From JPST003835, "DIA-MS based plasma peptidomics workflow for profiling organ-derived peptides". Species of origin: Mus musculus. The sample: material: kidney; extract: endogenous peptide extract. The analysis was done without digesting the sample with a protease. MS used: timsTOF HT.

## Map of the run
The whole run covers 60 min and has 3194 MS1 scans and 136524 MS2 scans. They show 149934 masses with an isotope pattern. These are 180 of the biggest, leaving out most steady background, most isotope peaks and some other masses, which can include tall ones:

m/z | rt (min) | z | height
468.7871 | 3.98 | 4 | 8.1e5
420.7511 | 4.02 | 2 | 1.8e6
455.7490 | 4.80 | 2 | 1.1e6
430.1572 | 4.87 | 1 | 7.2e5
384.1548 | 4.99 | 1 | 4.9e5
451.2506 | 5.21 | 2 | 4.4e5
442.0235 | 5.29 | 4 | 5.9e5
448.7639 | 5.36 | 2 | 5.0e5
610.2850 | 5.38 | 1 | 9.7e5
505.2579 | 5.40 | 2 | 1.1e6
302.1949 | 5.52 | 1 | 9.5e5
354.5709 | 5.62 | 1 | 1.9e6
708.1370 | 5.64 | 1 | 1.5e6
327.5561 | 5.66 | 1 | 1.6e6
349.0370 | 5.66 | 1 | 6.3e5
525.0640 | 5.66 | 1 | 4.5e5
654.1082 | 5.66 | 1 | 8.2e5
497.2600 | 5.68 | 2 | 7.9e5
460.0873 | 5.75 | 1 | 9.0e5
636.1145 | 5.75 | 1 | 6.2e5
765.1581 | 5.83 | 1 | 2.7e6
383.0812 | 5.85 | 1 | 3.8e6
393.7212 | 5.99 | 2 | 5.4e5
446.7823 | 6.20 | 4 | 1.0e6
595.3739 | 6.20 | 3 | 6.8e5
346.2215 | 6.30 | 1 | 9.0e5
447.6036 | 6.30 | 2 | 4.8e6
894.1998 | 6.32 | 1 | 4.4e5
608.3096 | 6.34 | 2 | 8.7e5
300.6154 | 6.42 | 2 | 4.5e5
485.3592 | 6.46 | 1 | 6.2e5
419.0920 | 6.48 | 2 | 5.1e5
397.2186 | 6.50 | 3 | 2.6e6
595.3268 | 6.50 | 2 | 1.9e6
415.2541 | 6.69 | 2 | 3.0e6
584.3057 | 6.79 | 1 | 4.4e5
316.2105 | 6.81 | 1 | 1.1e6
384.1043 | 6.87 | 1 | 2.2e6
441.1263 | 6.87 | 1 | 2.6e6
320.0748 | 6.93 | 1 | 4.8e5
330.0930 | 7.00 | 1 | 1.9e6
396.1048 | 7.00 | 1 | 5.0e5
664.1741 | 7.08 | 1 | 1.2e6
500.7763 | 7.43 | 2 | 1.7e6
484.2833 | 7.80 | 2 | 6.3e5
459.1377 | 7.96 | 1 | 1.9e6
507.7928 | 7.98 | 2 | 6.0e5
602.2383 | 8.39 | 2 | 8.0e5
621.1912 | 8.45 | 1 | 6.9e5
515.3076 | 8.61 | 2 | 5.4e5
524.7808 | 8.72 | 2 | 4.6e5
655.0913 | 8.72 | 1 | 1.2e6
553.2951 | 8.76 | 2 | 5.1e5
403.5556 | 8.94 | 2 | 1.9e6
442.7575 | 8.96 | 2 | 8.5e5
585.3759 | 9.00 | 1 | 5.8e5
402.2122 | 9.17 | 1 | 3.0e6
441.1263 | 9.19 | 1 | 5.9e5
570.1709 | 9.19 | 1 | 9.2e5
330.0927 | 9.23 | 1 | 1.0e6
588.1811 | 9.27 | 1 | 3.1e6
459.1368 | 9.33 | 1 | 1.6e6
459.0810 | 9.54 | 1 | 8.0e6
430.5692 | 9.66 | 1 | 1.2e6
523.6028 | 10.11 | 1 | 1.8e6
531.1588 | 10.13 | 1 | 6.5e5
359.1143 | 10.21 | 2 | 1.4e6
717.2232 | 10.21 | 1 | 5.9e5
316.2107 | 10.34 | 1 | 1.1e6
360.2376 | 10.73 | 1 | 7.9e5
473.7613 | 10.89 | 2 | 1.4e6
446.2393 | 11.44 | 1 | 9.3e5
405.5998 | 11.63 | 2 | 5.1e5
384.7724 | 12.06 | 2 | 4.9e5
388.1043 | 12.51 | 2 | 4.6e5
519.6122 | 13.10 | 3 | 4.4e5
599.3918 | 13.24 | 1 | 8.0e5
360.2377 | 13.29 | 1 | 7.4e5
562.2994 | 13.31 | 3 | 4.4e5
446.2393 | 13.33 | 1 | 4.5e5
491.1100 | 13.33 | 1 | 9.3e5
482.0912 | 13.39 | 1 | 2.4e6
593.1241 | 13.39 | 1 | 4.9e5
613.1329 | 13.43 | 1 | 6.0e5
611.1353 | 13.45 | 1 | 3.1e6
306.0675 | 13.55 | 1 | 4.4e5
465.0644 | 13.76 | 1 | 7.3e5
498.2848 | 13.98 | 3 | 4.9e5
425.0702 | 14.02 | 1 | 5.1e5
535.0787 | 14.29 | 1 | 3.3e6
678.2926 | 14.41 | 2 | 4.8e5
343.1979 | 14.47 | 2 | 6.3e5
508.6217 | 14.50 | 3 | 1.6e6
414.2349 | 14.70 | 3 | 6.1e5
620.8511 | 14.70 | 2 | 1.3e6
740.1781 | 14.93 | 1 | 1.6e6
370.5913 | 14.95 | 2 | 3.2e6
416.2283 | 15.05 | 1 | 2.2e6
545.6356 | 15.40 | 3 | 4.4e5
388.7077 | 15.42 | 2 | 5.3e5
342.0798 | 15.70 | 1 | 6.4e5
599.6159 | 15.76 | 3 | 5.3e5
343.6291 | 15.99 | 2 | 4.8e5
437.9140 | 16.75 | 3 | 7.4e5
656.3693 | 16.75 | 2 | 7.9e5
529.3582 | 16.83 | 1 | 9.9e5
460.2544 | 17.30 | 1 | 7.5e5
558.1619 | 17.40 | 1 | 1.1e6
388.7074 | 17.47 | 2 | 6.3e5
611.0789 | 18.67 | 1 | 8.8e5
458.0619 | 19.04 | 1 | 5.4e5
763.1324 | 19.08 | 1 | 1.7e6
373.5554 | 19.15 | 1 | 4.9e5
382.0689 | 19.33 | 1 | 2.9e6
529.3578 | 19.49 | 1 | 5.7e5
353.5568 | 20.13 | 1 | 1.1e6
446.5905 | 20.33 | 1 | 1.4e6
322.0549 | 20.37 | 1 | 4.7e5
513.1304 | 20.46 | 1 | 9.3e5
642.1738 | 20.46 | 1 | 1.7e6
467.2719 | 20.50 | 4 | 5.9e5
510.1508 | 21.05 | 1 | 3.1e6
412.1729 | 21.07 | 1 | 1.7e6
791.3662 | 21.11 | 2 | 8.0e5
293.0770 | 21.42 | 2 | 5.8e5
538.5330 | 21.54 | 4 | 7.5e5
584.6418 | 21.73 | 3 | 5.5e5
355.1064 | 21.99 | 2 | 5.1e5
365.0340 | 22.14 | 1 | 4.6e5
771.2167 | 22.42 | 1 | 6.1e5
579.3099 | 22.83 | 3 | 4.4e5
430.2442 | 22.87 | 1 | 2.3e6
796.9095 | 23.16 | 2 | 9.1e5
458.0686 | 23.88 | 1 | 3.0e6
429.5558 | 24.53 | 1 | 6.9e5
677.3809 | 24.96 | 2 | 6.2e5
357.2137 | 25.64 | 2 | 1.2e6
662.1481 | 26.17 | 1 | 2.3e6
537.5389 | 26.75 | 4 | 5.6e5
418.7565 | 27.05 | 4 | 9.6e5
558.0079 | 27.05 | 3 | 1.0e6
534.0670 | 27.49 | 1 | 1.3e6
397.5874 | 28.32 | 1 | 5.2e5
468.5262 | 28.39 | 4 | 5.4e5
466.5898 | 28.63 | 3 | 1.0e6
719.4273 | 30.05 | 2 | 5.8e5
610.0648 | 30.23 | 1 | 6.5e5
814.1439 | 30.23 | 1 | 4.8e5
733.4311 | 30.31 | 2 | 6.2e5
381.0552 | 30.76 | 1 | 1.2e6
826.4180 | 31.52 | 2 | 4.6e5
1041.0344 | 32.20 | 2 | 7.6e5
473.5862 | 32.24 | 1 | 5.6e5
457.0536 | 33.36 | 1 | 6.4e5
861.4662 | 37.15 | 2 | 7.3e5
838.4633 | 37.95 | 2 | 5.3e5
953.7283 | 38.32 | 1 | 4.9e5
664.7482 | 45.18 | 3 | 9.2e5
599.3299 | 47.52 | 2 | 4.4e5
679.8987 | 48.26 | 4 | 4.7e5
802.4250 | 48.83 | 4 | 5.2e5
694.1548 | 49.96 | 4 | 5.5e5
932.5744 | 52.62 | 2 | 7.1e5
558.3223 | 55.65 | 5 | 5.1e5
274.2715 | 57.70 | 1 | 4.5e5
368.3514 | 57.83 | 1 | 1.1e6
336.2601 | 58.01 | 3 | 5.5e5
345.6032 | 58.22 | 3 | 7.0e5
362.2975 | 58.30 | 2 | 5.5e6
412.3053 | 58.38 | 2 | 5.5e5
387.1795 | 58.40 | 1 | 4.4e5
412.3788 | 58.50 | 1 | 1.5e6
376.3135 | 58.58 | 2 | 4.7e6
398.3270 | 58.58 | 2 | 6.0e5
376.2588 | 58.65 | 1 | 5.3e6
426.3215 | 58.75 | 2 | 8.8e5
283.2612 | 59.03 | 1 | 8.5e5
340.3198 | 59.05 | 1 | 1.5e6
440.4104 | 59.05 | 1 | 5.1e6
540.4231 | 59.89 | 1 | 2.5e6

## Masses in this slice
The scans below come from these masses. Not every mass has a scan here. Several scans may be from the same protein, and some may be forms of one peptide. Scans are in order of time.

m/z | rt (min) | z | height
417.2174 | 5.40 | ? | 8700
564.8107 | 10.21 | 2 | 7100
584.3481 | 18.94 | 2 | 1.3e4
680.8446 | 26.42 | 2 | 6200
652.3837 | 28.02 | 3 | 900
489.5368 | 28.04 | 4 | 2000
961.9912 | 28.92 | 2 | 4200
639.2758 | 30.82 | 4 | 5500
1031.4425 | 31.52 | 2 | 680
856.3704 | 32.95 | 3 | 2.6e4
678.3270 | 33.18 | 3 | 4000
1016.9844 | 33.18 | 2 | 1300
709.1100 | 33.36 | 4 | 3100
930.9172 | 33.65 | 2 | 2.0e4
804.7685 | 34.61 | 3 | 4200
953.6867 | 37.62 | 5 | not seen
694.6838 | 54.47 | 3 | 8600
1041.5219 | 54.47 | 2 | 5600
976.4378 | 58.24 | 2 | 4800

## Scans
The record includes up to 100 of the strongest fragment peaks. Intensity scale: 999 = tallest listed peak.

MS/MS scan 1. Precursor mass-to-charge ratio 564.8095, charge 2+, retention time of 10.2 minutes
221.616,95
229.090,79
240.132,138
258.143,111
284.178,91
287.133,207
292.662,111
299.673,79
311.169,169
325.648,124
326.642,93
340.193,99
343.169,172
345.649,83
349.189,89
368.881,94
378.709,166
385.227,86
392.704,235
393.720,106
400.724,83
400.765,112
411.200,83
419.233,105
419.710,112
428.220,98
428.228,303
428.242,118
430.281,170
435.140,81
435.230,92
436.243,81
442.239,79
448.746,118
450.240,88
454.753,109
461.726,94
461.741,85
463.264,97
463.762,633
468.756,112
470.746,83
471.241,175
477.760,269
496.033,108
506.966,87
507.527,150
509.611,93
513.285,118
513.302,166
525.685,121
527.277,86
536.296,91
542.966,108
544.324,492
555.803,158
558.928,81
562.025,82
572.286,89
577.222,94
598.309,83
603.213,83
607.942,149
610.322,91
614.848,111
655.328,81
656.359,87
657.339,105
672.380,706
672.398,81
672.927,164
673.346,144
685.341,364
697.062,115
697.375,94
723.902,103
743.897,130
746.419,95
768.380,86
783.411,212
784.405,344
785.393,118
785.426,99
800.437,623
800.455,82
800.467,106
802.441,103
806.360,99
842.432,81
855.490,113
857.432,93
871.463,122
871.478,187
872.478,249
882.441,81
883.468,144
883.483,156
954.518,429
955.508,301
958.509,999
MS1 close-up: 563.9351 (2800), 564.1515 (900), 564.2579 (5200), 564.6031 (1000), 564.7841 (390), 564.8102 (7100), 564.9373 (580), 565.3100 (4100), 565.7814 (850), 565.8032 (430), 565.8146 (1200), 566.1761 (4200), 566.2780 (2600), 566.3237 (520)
What each peak is:
m/z 430.281: y4
m/z 544.324: y5
m/z 672.380: y6
m/z 800.437: y7
m/z 400.724: y7++
m/z 871.478: y8
m/z 436.243: y8++
m/z 958.509: y9
m/z 536.296: y10++
m/z 258.143: b3
m/z 428.228: b8++
m/z 954.518: b9
m/z 477.760: b9++
m/z 783.411: y7-NH3
m/z 470.746: y9-H2O++
m/z 471.241: y9-NH3++
m/z 240.132: b3-H2O
m/z 311.169: b4-H2O
m/z 419.710: b8-NH3++
m/z 468.756: b9-H2O++
m/z 555.803: prec-H2O++
Suggested sequence: GISAQQNRVVG (near certain)
Source protein: Clathrin heavy chain 1 (Cltc, Q68FD5)

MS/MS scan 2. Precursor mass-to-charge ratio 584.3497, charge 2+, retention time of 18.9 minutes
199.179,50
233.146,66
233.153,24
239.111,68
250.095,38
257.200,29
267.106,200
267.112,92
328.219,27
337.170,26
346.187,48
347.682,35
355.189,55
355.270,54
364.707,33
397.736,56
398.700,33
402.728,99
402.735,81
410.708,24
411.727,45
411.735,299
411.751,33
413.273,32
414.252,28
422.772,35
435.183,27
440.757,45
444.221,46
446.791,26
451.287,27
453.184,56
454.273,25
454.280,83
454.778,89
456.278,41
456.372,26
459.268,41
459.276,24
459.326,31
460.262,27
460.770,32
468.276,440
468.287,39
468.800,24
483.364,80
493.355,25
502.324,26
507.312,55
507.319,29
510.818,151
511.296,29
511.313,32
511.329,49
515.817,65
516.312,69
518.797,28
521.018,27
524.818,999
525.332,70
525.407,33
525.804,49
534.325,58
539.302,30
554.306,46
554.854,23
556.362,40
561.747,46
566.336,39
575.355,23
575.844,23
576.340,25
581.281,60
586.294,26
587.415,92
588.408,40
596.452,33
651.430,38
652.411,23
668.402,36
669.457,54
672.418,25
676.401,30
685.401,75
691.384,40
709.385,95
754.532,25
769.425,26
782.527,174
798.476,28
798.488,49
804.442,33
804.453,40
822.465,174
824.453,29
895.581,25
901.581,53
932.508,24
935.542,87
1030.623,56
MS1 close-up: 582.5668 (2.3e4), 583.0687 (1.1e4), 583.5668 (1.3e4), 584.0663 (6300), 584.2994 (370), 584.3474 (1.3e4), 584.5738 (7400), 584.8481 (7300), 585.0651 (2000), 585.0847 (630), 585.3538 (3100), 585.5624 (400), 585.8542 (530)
What each peak is:
m/z 233.153: y2
m/z 459.326: y4
m/z 587.415: y5
m/z 901.581: y7
m/z 1030.623: y8
m/z 515.817: y8++
m/z 267.112: b2
m/z 453.184: b3
m/z 581.281: b4
m/z 709.385: b5
m/z 355.189: b5++
m/z 822.465: b6
m/z 411.735: b6++
m/z 935.542: b7
m/z 468.276: b7++
m/z 524.818: b8++
m/z 328.219: y3-H2O
m/z 507.312: y8-NH3++
m/z 435.183: b3-H2O
m/z 346.187: b5-H2O++
m/z 804.453: b6-H2O
m/z 402.728: b6-H2O++
m/z 459.268: b7-H2O++
m/z 516.312: b8-NH3++
m/z 239.111: a2
m/z 575.844: prec-NH3++
m/z 355.270: int KLI
m/z 444.221: int EWK
m/z 483.364: int KKLI
m/z 556.362: int WKKL
m/z 576.340: prec-NH3++ iso1
Suggested sequence: HEWKKLILT (near certain)
Source protein: Ribonuclease T2-B (Rnaset2b, C0HKG6)

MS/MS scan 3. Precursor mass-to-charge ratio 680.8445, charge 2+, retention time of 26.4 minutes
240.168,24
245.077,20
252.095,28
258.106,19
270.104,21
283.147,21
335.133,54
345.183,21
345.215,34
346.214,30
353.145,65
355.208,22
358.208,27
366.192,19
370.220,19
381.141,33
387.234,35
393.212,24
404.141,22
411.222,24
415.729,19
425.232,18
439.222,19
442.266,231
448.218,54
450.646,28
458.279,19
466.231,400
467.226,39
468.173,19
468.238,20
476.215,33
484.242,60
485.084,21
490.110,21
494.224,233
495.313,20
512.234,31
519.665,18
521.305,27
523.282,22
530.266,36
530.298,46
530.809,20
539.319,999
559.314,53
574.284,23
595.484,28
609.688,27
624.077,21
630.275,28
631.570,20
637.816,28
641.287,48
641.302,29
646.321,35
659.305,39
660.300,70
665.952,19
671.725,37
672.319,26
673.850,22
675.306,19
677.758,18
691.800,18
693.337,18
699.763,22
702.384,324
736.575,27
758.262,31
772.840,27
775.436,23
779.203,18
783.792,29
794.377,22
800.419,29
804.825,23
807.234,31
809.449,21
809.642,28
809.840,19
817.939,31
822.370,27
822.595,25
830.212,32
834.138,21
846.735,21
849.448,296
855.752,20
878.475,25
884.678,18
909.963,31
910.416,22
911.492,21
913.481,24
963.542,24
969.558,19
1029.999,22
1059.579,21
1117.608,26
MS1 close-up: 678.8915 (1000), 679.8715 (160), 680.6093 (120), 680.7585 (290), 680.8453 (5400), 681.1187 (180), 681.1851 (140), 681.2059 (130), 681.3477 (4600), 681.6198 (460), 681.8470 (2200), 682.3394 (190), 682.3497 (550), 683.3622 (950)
What each peak is:
m/z 345.215: y3
m/z 442.266: y4
m/z 539.319: y5
m/z 702.384: y6
m/z 849.448: y7
m/z 425.232: y7++
m/z 1059.579: y9
m/z 530.298: y9++
m/z 245.077: b2
m/z 512.234: b5
m/z 659.305: b6
m/z 822.370: b7
m/z 521.305: y5-H2O
m/z 381.141: b4-H2O
m/z 494.224: b5-H2O
m/z 641.287: b6-H2O
m/z 484.242: a5
m/z 794.377: a7
m/z 393.212: int PPPT
Suggested sequence: EDGPIFYPPPTK (near certain)
Source protein: Ribonuclease T2-B (Rnaset2b, C0HKG6)

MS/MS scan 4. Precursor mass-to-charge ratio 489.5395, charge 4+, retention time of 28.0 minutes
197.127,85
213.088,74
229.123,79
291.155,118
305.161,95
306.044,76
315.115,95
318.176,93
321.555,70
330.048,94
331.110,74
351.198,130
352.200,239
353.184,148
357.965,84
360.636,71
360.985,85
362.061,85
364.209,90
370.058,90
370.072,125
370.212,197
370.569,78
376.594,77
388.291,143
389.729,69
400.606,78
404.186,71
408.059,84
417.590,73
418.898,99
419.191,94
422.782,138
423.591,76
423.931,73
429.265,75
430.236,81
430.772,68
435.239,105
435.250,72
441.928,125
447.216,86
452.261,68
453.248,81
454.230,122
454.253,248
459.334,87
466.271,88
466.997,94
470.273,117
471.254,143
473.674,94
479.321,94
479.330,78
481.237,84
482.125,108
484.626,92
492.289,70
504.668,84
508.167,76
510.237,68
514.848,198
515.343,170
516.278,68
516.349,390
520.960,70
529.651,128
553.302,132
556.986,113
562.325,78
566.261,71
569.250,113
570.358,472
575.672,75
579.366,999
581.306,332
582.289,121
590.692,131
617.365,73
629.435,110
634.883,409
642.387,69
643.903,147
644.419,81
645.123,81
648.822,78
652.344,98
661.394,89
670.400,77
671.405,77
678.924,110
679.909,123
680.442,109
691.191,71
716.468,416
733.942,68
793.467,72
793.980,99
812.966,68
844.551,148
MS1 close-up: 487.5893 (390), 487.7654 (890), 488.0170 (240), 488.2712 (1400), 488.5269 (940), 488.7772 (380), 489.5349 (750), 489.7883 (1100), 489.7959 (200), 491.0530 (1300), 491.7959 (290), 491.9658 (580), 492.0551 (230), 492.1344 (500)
What each peak is:
m/z 388.291: y3
m/z 459.334: y4
m/z 516.349: y5
m/z 629.435: y6
m/z 716.468: y7
m/z 844.551: y8
m/z 422.782: y8++
m/z 479.330: y9++
m/z 514.848: y10++
m/z 579.366: y11++
m/z 429.265: y12+++
m/z 678.924: y13++
m/z 793.467: y15++
m/z 370.212: b3
m/z 471.254: b4
m/z 570.358: y11-H2O++
m/z 634.883: y12-NH3++
m/z 670.400: y13-NH3++
m/z 733.942: y14-H2O++
m/z 352.200: b3-H2O
m/z 353.184: b3-NH3
m/z 453.248: b4-H2O
m/z 454.230: b4-NH3
m/z 581.306: b5-H2O
m/z 582.289: b5-NH3
m/z 652.344: b6-H2O
Suggested sequence: QQLTQAQEALKSLGALKK (near certain)
Source protein: Transducin beta-like protein 2 (Tbl2, Q9R099)

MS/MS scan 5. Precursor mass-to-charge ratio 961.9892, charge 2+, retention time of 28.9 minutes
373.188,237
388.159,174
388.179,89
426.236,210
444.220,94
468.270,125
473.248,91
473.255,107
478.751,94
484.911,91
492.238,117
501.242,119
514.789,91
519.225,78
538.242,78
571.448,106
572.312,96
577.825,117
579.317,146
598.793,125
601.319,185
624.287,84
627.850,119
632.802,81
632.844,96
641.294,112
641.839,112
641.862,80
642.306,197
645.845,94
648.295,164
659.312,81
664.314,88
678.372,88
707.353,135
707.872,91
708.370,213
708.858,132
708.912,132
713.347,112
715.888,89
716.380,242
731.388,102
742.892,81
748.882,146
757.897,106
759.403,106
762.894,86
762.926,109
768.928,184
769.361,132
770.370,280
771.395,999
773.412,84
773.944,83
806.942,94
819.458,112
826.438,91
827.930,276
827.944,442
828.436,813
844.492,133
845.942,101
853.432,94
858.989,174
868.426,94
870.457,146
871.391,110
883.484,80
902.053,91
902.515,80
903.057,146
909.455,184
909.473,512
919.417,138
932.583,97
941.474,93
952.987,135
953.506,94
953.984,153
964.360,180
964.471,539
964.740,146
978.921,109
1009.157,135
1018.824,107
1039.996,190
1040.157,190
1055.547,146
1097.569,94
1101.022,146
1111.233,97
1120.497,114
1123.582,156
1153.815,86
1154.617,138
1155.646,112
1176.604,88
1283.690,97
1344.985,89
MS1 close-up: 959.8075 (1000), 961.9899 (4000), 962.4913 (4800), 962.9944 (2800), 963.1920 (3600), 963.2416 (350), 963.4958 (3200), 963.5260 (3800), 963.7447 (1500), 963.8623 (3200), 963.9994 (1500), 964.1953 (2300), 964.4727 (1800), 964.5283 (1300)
What each peak is:
m/z 641.294: y5
m/z 769.361: y7
m/z 868.426: y8
m/z 1123.582: y10
m/z 478.751: b9++
m/z 1055.547: b10
m/z 1154.617: b11
m/z 577.825: b11++
m/z 641.839: b13++
m/z 707.353: b14++
m/z 771.395: b15++
m/z 827.944: b16++
m/z 909.473: b17++
m/z 492.238: y4-H2O
m/z 632.844: b13-H2O++
m/z 762.894: b15-NH3++
m/z 952.987: prec-H2O++
m/z 373.188: int MQL
Suggested sequence: TGISAQQNRVVGAMQLYS (near certain)
Source protein: Clathrin heavy chain 1 (Cltc, Q68FD5)

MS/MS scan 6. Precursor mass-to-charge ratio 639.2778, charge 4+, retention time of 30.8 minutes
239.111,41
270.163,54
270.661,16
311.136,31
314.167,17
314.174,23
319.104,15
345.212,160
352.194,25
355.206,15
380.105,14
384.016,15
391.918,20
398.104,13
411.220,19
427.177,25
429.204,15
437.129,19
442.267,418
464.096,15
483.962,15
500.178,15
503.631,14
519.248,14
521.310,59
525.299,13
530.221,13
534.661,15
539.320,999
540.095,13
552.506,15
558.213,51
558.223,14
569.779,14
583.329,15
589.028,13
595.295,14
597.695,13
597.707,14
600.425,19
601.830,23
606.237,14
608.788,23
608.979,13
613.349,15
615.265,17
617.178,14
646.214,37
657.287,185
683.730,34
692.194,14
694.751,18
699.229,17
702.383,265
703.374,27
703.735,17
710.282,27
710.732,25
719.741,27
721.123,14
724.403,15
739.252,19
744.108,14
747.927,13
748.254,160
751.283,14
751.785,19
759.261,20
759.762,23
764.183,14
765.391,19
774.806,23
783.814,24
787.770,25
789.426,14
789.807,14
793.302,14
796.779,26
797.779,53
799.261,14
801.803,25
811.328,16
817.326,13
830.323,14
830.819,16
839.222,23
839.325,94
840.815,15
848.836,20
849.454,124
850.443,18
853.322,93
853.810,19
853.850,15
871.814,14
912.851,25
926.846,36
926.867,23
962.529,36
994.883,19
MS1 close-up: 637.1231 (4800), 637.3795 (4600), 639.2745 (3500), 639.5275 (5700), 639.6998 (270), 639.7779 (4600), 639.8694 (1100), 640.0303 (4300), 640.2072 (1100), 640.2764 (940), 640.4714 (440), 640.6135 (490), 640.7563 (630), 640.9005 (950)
What each peak is:
m/z 345.212: y3
m/z 442.267: y4
m/z 539.320: y5
m/z 270.163: y5++
m/z 702.383: y6
m/z 849.454: y7
m/z 962.529: y8
m/z 926.867: b17++
m/z 521.310: y5-H2O
m/z 427.177: int THGM
Suggested sequence: MEASTHGMM(ox)VCEDGPIFYPPPTK (long shot); or MEASTHGM(ox)MVCEDGPIFYPPPTK (long shot); or M(ox)EASTHGMMVCEDGPIFYPPPTK (long shot)
The site of the modification is ambiguous.
Source protein: Ribonuclease T2-B (Rnaset2b, C0HKG6)

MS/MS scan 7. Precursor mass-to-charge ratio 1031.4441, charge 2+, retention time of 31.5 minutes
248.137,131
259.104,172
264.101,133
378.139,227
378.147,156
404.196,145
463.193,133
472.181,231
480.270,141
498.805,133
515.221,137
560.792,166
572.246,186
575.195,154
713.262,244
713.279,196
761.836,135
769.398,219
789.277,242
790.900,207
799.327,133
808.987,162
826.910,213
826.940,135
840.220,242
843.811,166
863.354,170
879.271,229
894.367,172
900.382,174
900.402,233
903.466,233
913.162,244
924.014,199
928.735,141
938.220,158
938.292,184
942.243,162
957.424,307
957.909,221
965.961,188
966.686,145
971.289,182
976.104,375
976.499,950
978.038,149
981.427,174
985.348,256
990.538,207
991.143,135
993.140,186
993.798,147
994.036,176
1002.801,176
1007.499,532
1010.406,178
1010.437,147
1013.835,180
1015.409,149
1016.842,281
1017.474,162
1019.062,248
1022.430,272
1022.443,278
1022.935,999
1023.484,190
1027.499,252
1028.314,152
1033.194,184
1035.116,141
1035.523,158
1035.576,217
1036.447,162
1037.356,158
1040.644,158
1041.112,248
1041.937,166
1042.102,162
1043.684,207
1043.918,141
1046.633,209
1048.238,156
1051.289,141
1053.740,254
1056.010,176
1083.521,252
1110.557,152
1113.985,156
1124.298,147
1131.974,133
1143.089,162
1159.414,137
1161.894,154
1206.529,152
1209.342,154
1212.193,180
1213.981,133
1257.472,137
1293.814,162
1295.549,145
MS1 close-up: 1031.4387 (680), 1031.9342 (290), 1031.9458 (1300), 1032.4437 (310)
What each peak is:
m/z 264.101: y2
m/z 378.147: y3
m/z 713.279: y6
m/z 515.221: y9++
m/z 404.196: b3
m/z 572.246: b5-NH3
m/z 1022.443: prec-H2O++
m/z 1022.935: prec-NH3++
Suggested sequence: QFQQGAAGNMKGMMGFNNM (likely); or FQQQGAAGNMKGMMGFNNM (long shot)
Two adjacent residues could be the other way round.
Source protein: Signal recognition particle subunit SRP54 (Srp54, P14576), if the peptide is right

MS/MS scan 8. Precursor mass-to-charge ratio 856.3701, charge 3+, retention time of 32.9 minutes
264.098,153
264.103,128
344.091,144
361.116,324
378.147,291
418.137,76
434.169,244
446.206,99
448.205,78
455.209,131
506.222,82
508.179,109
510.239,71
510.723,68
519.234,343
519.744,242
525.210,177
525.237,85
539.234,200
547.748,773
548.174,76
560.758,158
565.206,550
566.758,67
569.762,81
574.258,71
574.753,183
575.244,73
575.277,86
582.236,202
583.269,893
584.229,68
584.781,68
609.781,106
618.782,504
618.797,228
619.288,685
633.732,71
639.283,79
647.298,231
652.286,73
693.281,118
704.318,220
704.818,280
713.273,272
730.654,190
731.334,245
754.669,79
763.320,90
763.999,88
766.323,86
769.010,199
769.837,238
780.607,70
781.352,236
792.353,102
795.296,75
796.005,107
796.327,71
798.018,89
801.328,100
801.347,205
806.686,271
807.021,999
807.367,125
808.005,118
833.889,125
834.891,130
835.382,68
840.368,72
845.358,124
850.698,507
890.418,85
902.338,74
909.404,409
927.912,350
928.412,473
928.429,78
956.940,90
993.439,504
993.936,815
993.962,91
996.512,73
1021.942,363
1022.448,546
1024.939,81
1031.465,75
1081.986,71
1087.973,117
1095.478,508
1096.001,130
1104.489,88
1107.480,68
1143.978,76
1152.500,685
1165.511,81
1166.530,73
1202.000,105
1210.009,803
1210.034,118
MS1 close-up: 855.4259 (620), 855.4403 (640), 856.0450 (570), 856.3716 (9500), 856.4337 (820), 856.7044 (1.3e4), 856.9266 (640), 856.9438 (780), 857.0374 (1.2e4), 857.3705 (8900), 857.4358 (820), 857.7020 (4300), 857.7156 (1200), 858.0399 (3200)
What each peak is:
m/z 264.103: y2
m/z 378.147: y3
m/z 525.210: y4
m/z 582.236: y5
m/z 713.273: y6
m/z 506.222: b4
m/z 781.352: b6
m/z 909.404: b7
m/z 455.209: b7++
m/z 519.234: b8++
m/z 547.748: b9++
m/z 1165.511: b10
m/z 583.269: b10++
m/z 618.782: b11++
m/z 647.298: b12++
m/z 704.318: b13++
m/z 769.837: b14++
m/z 833.889: b15++
m/z 927.912: b17++
m/z 993.439: b18++
m/z 1021.942: b19++
m/z 1095.478: b20++
m/z 1152.500: b21++
m/z 361.116: y3-NH3
m/z 508.179: y4-NH3
m/z 565.206: y5-NH3
m/z 693.281: y13-NH3++
m/z 446.206: b7-H2O++
m/z 510.239: b8-H2O++
m/z 510.723: b8-NH3++
m/z 539.234: b9-NH3++
m/z 574.258: b10-H2O++
m/z 574.753: b10-NH3++
m/z 609.781: b11-H2O++
m/z 1143.978: b21-NH3++
m/z 850.698: prec-NH3+++
m/z 448.205: int MKGM
m/z 619.288: b11++ iso1
m/z 704.818: b13++ iso1
m/z 928.412: b17++ iso1
m/z 993.936: b18++ iso1
m/z 1022.448: b19++ iso1
Suggested sequence: SMMRQFQQGAAGNMKGMMGFNNM (near certain)
Source protein: Signal recognition particle subunit SRP54 (Srp54, P14576)

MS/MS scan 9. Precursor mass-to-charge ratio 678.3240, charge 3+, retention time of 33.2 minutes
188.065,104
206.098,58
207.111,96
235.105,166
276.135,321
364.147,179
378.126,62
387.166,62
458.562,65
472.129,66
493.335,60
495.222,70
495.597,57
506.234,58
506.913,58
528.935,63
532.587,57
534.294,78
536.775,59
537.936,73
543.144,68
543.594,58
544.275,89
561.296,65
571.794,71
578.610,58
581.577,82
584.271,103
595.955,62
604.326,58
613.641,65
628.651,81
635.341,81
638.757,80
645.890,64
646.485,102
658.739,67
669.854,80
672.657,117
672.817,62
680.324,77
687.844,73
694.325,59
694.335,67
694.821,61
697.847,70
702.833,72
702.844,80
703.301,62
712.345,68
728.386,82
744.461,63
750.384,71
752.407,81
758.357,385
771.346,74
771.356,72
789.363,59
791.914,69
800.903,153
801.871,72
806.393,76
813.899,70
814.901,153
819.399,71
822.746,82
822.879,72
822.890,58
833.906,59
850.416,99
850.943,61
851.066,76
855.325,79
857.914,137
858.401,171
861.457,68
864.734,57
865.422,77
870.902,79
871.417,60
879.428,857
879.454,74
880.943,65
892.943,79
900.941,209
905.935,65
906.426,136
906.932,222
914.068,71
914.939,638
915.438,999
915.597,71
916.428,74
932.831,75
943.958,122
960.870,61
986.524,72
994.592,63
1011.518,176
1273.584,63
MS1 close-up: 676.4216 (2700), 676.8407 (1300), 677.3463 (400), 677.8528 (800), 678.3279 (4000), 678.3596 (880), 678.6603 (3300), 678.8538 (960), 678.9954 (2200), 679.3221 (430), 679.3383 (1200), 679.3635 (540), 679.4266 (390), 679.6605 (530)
What each peak is:
m/z 276.135: y2
m/z 235.105: b2
m/z 364.147: b3
m/z 1011.518: b8
m/z 571.794: b9++
m/z 1273.584: b10
m/z 694.325: b11++
m/z 758.357: b12++
m/z 814.901: b13++
m/z 879.428: b14++
m/z 914.939: b15++
m/z 387.166: y3-H2O
m/z 806.393: b13-NH3++
m/z 870.902: b14-NH3++
m/z 905.935: b15-H2O++
m/z 906.426: b15-NH3++
m/z 207.111: a2
m/z 672.657: prec-NH3+++
m/z 694.821: b11++ iso1
m/z 906.932: b15-NH3++ iso1
m/z 915.438: b15++ iso1
Suggested sequence: AYEYSRKLMMNQLEAW (near certain)
Source protein: Mitochondrial ornithine transporter 1 (Slc25a15, Q9WVD5)

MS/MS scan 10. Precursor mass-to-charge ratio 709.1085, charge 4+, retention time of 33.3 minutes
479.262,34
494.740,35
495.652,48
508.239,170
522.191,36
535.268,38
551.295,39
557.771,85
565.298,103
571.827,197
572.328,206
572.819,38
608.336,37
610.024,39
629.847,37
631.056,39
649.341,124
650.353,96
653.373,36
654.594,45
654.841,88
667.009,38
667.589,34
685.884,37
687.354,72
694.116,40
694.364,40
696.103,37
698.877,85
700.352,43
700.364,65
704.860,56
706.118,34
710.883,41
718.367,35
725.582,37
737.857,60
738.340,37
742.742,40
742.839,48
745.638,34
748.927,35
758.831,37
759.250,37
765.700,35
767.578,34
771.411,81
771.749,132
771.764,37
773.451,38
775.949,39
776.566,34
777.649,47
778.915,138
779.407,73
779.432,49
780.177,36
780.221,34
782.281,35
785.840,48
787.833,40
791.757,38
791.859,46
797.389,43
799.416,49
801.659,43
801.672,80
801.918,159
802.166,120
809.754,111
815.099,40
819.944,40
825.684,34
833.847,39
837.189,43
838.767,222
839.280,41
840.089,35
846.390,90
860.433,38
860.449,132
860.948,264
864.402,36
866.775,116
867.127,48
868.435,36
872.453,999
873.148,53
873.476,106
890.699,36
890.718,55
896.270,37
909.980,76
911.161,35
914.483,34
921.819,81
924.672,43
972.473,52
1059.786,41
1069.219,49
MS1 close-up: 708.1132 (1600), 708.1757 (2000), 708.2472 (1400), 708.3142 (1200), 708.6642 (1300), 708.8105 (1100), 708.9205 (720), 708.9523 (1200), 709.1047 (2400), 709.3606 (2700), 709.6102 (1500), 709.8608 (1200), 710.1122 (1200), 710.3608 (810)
What each peak is:
m/z 571.827: y9++
m/z 685.884: y11++
m/z 778.915: y13++
m/z 860.449: y14++
m/z 909.980: y15++
m/z 771.411: y19+++
m/z 809.754: y20+++
m/z 838.767: y21+++
m/z 872.453: y22+++
m/z 654.594: y22++++
m/z 687.354: y23++++
m/z 522.191: b5
m/z 508.239: b9++
m/z 557.771: b10++
m/z 846.390: b15++
m/z 704.860: prec-NH3++++
m/z 572.328: y9++ iso1
m/z 654.841: y22++++ iso1
m/z 771.749: y19+++ iso1
m/z 860.948: y14++ iso1
Suggested sequence: SMTSDSLRHVYGELDLQIQRRPTM (very likely)
Source protein: Coagulation factor XIII A chain (F13a1, Q8BH61)

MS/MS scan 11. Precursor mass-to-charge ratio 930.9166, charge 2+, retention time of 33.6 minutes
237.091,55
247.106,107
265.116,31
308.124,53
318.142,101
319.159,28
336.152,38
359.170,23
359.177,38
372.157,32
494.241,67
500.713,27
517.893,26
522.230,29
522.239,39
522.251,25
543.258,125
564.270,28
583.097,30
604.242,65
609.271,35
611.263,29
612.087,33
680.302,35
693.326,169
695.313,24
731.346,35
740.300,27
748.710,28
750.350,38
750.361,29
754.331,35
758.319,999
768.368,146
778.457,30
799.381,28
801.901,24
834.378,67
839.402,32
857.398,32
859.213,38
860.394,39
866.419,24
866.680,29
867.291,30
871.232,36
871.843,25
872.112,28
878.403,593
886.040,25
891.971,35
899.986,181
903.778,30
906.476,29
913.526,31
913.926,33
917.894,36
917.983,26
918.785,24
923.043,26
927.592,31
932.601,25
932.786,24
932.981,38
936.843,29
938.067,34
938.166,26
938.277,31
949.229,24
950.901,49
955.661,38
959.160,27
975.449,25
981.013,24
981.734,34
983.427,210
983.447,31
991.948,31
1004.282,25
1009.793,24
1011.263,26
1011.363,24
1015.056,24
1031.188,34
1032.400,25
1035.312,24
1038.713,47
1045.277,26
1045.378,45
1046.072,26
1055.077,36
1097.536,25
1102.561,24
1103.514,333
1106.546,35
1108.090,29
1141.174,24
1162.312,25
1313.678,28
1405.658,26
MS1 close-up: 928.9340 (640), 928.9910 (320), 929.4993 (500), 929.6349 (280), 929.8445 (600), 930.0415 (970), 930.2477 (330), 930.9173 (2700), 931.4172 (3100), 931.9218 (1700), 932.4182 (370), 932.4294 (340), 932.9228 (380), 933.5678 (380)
What each peak is:
m/z 237.091: y2
m/z 604.242: y5
m/z 758.319: y7
m/z 983.427: y9
m/z 265.116: b2
m/z 336.152: b3
m/z 693.326: b6
m/z 750.350: b7
m/z 878.403: b8
m/z 975.449: b9
m/z 1103.514: b10
m/z 740.300: y7-H2O
m/z 247.106: b2-H2O
m/z 318.142: b3-H2O
m/z 860.394: b8-H2O
m/z 308.124: int GYS
m/z 359.170: int PGFG
m/z 543.258: int PPYGQ
m/z 609.271: int PGFGYS
Suggested sequence: YTAPPYGQPQPGFGYSM (near certain)
Source protein: Clathrin heavy chain 1 (Cltc, Q68FD5)

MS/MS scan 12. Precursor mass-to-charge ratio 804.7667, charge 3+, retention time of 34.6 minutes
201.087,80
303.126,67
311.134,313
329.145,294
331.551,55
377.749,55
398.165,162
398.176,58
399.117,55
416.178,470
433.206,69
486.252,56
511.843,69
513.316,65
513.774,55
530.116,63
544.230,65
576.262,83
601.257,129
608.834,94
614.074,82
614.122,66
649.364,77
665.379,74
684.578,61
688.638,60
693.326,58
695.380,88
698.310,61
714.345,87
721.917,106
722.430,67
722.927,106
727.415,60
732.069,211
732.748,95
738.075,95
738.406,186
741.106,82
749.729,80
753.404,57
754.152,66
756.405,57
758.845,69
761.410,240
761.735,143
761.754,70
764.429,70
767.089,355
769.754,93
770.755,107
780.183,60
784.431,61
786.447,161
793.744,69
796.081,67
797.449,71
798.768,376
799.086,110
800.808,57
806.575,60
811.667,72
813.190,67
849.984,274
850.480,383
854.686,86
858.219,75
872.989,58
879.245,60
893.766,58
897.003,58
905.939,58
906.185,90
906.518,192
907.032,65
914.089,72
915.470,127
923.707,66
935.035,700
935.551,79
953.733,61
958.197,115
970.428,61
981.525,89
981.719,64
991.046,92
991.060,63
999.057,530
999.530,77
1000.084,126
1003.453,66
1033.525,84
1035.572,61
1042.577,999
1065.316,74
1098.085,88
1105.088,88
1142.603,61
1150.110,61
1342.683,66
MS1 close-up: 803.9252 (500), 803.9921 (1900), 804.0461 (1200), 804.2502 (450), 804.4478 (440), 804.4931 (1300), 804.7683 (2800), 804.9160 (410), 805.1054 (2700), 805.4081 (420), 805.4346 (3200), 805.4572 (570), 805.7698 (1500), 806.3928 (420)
What each peak is:
m/z 608.834: y11++
m/z 665.379: y12++
m/z 721.917: y13++
m/z 849.984: y15++
m/z 906.518: y16++
m/z 935.035: y17++
m/z 999.057: y18++
m/z 1042.577: y19++
m/z 738.075: y20+++
m/z 1150.110: y21++
m/z 201.087: b2
m/z 329.145: b3
m/z 416.178: b4
m/z 544.230: b5
m/z 601.257: b6
m/z 714.345: b7
m/z 1098.085: y20-NH3++
m/z 311.134: b3-H2O
m/z 398.165: b4-H2O
m/z 798.768: prec-H2O+++
m/z 799.086: prec-NH3+++
m/z 738.406: y20+++ iso1
m/z 850.480: y15++ iso1
Suggested sequence: (ac)-ASQSQGIQQLLQAEKRAAEKVS (very likely)
Source protein: V-type proton ATPase subunit G 1 (Atp6v1g1, Q9CR51)

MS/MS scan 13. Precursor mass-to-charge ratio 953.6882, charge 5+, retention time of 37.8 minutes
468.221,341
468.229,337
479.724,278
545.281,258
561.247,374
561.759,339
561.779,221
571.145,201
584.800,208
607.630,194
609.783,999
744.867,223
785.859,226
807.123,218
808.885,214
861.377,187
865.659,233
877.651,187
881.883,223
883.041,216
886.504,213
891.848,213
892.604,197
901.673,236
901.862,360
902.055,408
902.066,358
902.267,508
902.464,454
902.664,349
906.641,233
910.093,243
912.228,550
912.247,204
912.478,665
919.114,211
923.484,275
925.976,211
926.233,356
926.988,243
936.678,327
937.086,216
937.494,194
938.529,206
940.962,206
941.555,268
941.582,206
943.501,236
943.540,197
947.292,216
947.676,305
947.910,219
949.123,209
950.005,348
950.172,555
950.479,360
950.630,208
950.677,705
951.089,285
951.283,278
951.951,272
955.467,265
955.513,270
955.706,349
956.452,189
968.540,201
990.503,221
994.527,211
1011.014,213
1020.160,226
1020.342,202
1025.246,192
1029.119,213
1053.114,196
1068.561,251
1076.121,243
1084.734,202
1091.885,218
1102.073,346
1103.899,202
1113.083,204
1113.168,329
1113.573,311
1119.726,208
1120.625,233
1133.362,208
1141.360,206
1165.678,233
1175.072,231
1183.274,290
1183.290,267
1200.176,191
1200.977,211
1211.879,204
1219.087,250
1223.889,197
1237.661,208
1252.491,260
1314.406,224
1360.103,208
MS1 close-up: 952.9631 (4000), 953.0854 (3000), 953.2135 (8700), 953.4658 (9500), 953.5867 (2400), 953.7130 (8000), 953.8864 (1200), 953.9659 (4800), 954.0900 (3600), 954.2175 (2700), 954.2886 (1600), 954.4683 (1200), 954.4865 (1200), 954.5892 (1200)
What each peak is: -
Suggested sequence: no reliable match

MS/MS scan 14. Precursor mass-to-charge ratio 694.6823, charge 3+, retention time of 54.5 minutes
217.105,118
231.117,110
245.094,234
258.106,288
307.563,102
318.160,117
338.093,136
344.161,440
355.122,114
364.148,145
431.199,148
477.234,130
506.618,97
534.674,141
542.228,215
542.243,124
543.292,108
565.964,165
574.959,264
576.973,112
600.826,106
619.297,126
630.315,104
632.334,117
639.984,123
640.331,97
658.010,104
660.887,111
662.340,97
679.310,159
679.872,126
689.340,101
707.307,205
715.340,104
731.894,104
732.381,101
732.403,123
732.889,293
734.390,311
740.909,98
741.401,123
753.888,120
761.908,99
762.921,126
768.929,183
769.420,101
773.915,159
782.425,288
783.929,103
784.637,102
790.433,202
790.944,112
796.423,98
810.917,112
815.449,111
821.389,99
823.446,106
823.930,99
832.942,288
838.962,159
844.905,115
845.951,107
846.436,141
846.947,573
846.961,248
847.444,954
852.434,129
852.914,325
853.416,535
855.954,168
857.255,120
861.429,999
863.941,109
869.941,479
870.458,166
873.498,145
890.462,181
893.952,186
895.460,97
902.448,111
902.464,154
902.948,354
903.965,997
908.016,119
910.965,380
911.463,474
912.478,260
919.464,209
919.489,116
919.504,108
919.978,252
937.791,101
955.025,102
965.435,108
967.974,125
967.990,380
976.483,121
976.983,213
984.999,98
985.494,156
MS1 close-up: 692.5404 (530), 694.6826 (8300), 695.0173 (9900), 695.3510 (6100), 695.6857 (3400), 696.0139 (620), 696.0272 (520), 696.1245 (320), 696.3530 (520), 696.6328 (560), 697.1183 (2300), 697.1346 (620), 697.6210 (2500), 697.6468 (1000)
What each peak is:
m/z 761.908: y12++
m/z 869.941: y14++
m/z 919.464: y15++
m/z 984.999: y16++
m/z 245.094: b2
m/z 344.161: b3
m/z 431.199: b4
m/z 707.307: b6
m/z 782.425: b13++
m/z 846.947: b14++
m/z 903.965: b15++
m/z 967.990: b16++
m/z 258.106: y2-H2O
m/z 861.429: y14-NH3++
m/z 910.965: y15-NH3++
m/z 976.483: y16-NH3++
m/z 542.228: b5-H2O
m/z 773.915: b13-NH3++
m/z 895.460: b15-NH3++
m/z 679.310: a6
m/z 364.148: int SEF
m/z 477.234: int SEFL
m/z 847.444: b14++ iso1
m/z 911.463: y15-NH3++ iso1
m/z 976.983: y16-NH3++ iso1
m/z 985.494: y16++ iso1
Suggested sequence: (ac)-AMVSEFLKQARFLENQE (near certain)
Source protein: Annexin A1 (Anxa1, P10107)

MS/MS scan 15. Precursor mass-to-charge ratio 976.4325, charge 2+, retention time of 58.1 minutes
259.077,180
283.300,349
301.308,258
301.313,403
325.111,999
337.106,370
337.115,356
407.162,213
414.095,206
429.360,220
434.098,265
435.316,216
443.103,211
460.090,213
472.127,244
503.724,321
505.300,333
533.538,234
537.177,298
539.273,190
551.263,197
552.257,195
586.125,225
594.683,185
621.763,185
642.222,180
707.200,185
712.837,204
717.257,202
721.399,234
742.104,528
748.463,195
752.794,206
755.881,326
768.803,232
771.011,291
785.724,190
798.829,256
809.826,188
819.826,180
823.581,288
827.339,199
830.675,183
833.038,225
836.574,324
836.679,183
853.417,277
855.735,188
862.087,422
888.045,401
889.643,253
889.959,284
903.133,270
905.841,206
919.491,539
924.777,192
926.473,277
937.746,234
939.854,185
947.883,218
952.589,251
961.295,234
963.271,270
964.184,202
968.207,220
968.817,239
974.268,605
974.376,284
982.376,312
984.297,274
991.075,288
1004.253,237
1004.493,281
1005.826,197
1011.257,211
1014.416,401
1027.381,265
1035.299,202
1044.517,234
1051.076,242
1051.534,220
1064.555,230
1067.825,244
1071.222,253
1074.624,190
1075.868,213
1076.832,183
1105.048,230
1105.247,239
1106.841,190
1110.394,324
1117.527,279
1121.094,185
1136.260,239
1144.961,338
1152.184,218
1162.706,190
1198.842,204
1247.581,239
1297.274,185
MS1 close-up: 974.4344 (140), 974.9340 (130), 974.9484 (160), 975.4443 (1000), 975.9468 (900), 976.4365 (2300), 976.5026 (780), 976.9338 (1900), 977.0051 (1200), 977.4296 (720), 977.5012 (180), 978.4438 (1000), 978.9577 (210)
What each peak is: -
Suggested sequence: unassigned

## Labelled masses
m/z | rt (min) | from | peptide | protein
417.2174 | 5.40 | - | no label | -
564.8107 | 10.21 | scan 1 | GISAQQNRVVG | Cltc
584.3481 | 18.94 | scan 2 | HEWKKLILT | Rnaset2b
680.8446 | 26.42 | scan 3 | EDGPIFYPPPTK | Rnaset2b
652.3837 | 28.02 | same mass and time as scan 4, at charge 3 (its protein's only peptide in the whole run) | QQLTQAQEALKSLGALKK | Tbl2 (rests on one peptide)
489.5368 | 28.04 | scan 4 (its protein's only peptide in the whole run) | QQLTQAQEALKSLGALKK | Tbl2 (rests on one peptide)
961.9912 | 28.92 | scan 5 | TGISAQQNRVVGAMQLYS | Cltc
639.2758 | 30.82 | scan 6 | MEASTHGMM(ox)VCEDGPIFYPPPTK (site uncertain) | Rnaset2b
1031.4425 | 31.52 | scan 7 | QFQQGAAGNMKGMMGFNNM (uncertain) | Srp54, if the peptide is right
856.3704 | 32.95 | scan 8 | SMMRQFQQGAAGNMKGMMGFNNM | Srp54
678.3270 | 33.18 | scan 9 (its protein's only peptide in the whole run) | AYEYSRKLMMNQLEAW | Slc25a15 (rests on one peptide)
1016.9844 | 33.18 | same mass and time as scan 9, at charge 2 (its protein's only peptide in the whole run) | AYEYSRKLMMNQLEAW | Slc25a15 (rests on one peptide)
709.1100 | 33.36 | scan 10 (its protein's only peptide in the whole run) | SMTSDSLRHVYGELDLQIQRRPTM | F13a1 (rests on one peptide)
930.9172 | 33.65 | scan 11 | YTAPPYGQPQPGFGYSM | Cltc
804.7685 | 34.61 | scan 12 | (ac)-ASQSQGIQQLLQAEKRAAEKVS | Atp6v1g1
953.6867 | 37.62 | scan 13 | no label | -
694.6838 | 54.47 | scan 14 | (ac)-AMVSEFLKQARFLENQE | Anxa1
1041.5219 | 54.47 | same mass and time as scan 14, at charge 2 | (ac)-AMVSEFLKQARFLENQE | Anxa1
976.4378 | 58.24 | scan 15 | no label | -

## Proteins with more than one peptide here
- Scans 1, 5 and 11: 3 peptides of Clathrin heavy chain 1 (Cltc, Q68FD5). These scans cover residues 168-185 and 1659-1675 of its 1675 residues.
- Scans 2, 3 and 6: 3 peptides of Ribonuclease T2-B (Rnaset2b, C0HKG6). These scans cover residues 37-45 and 234-256 of its 259 residues.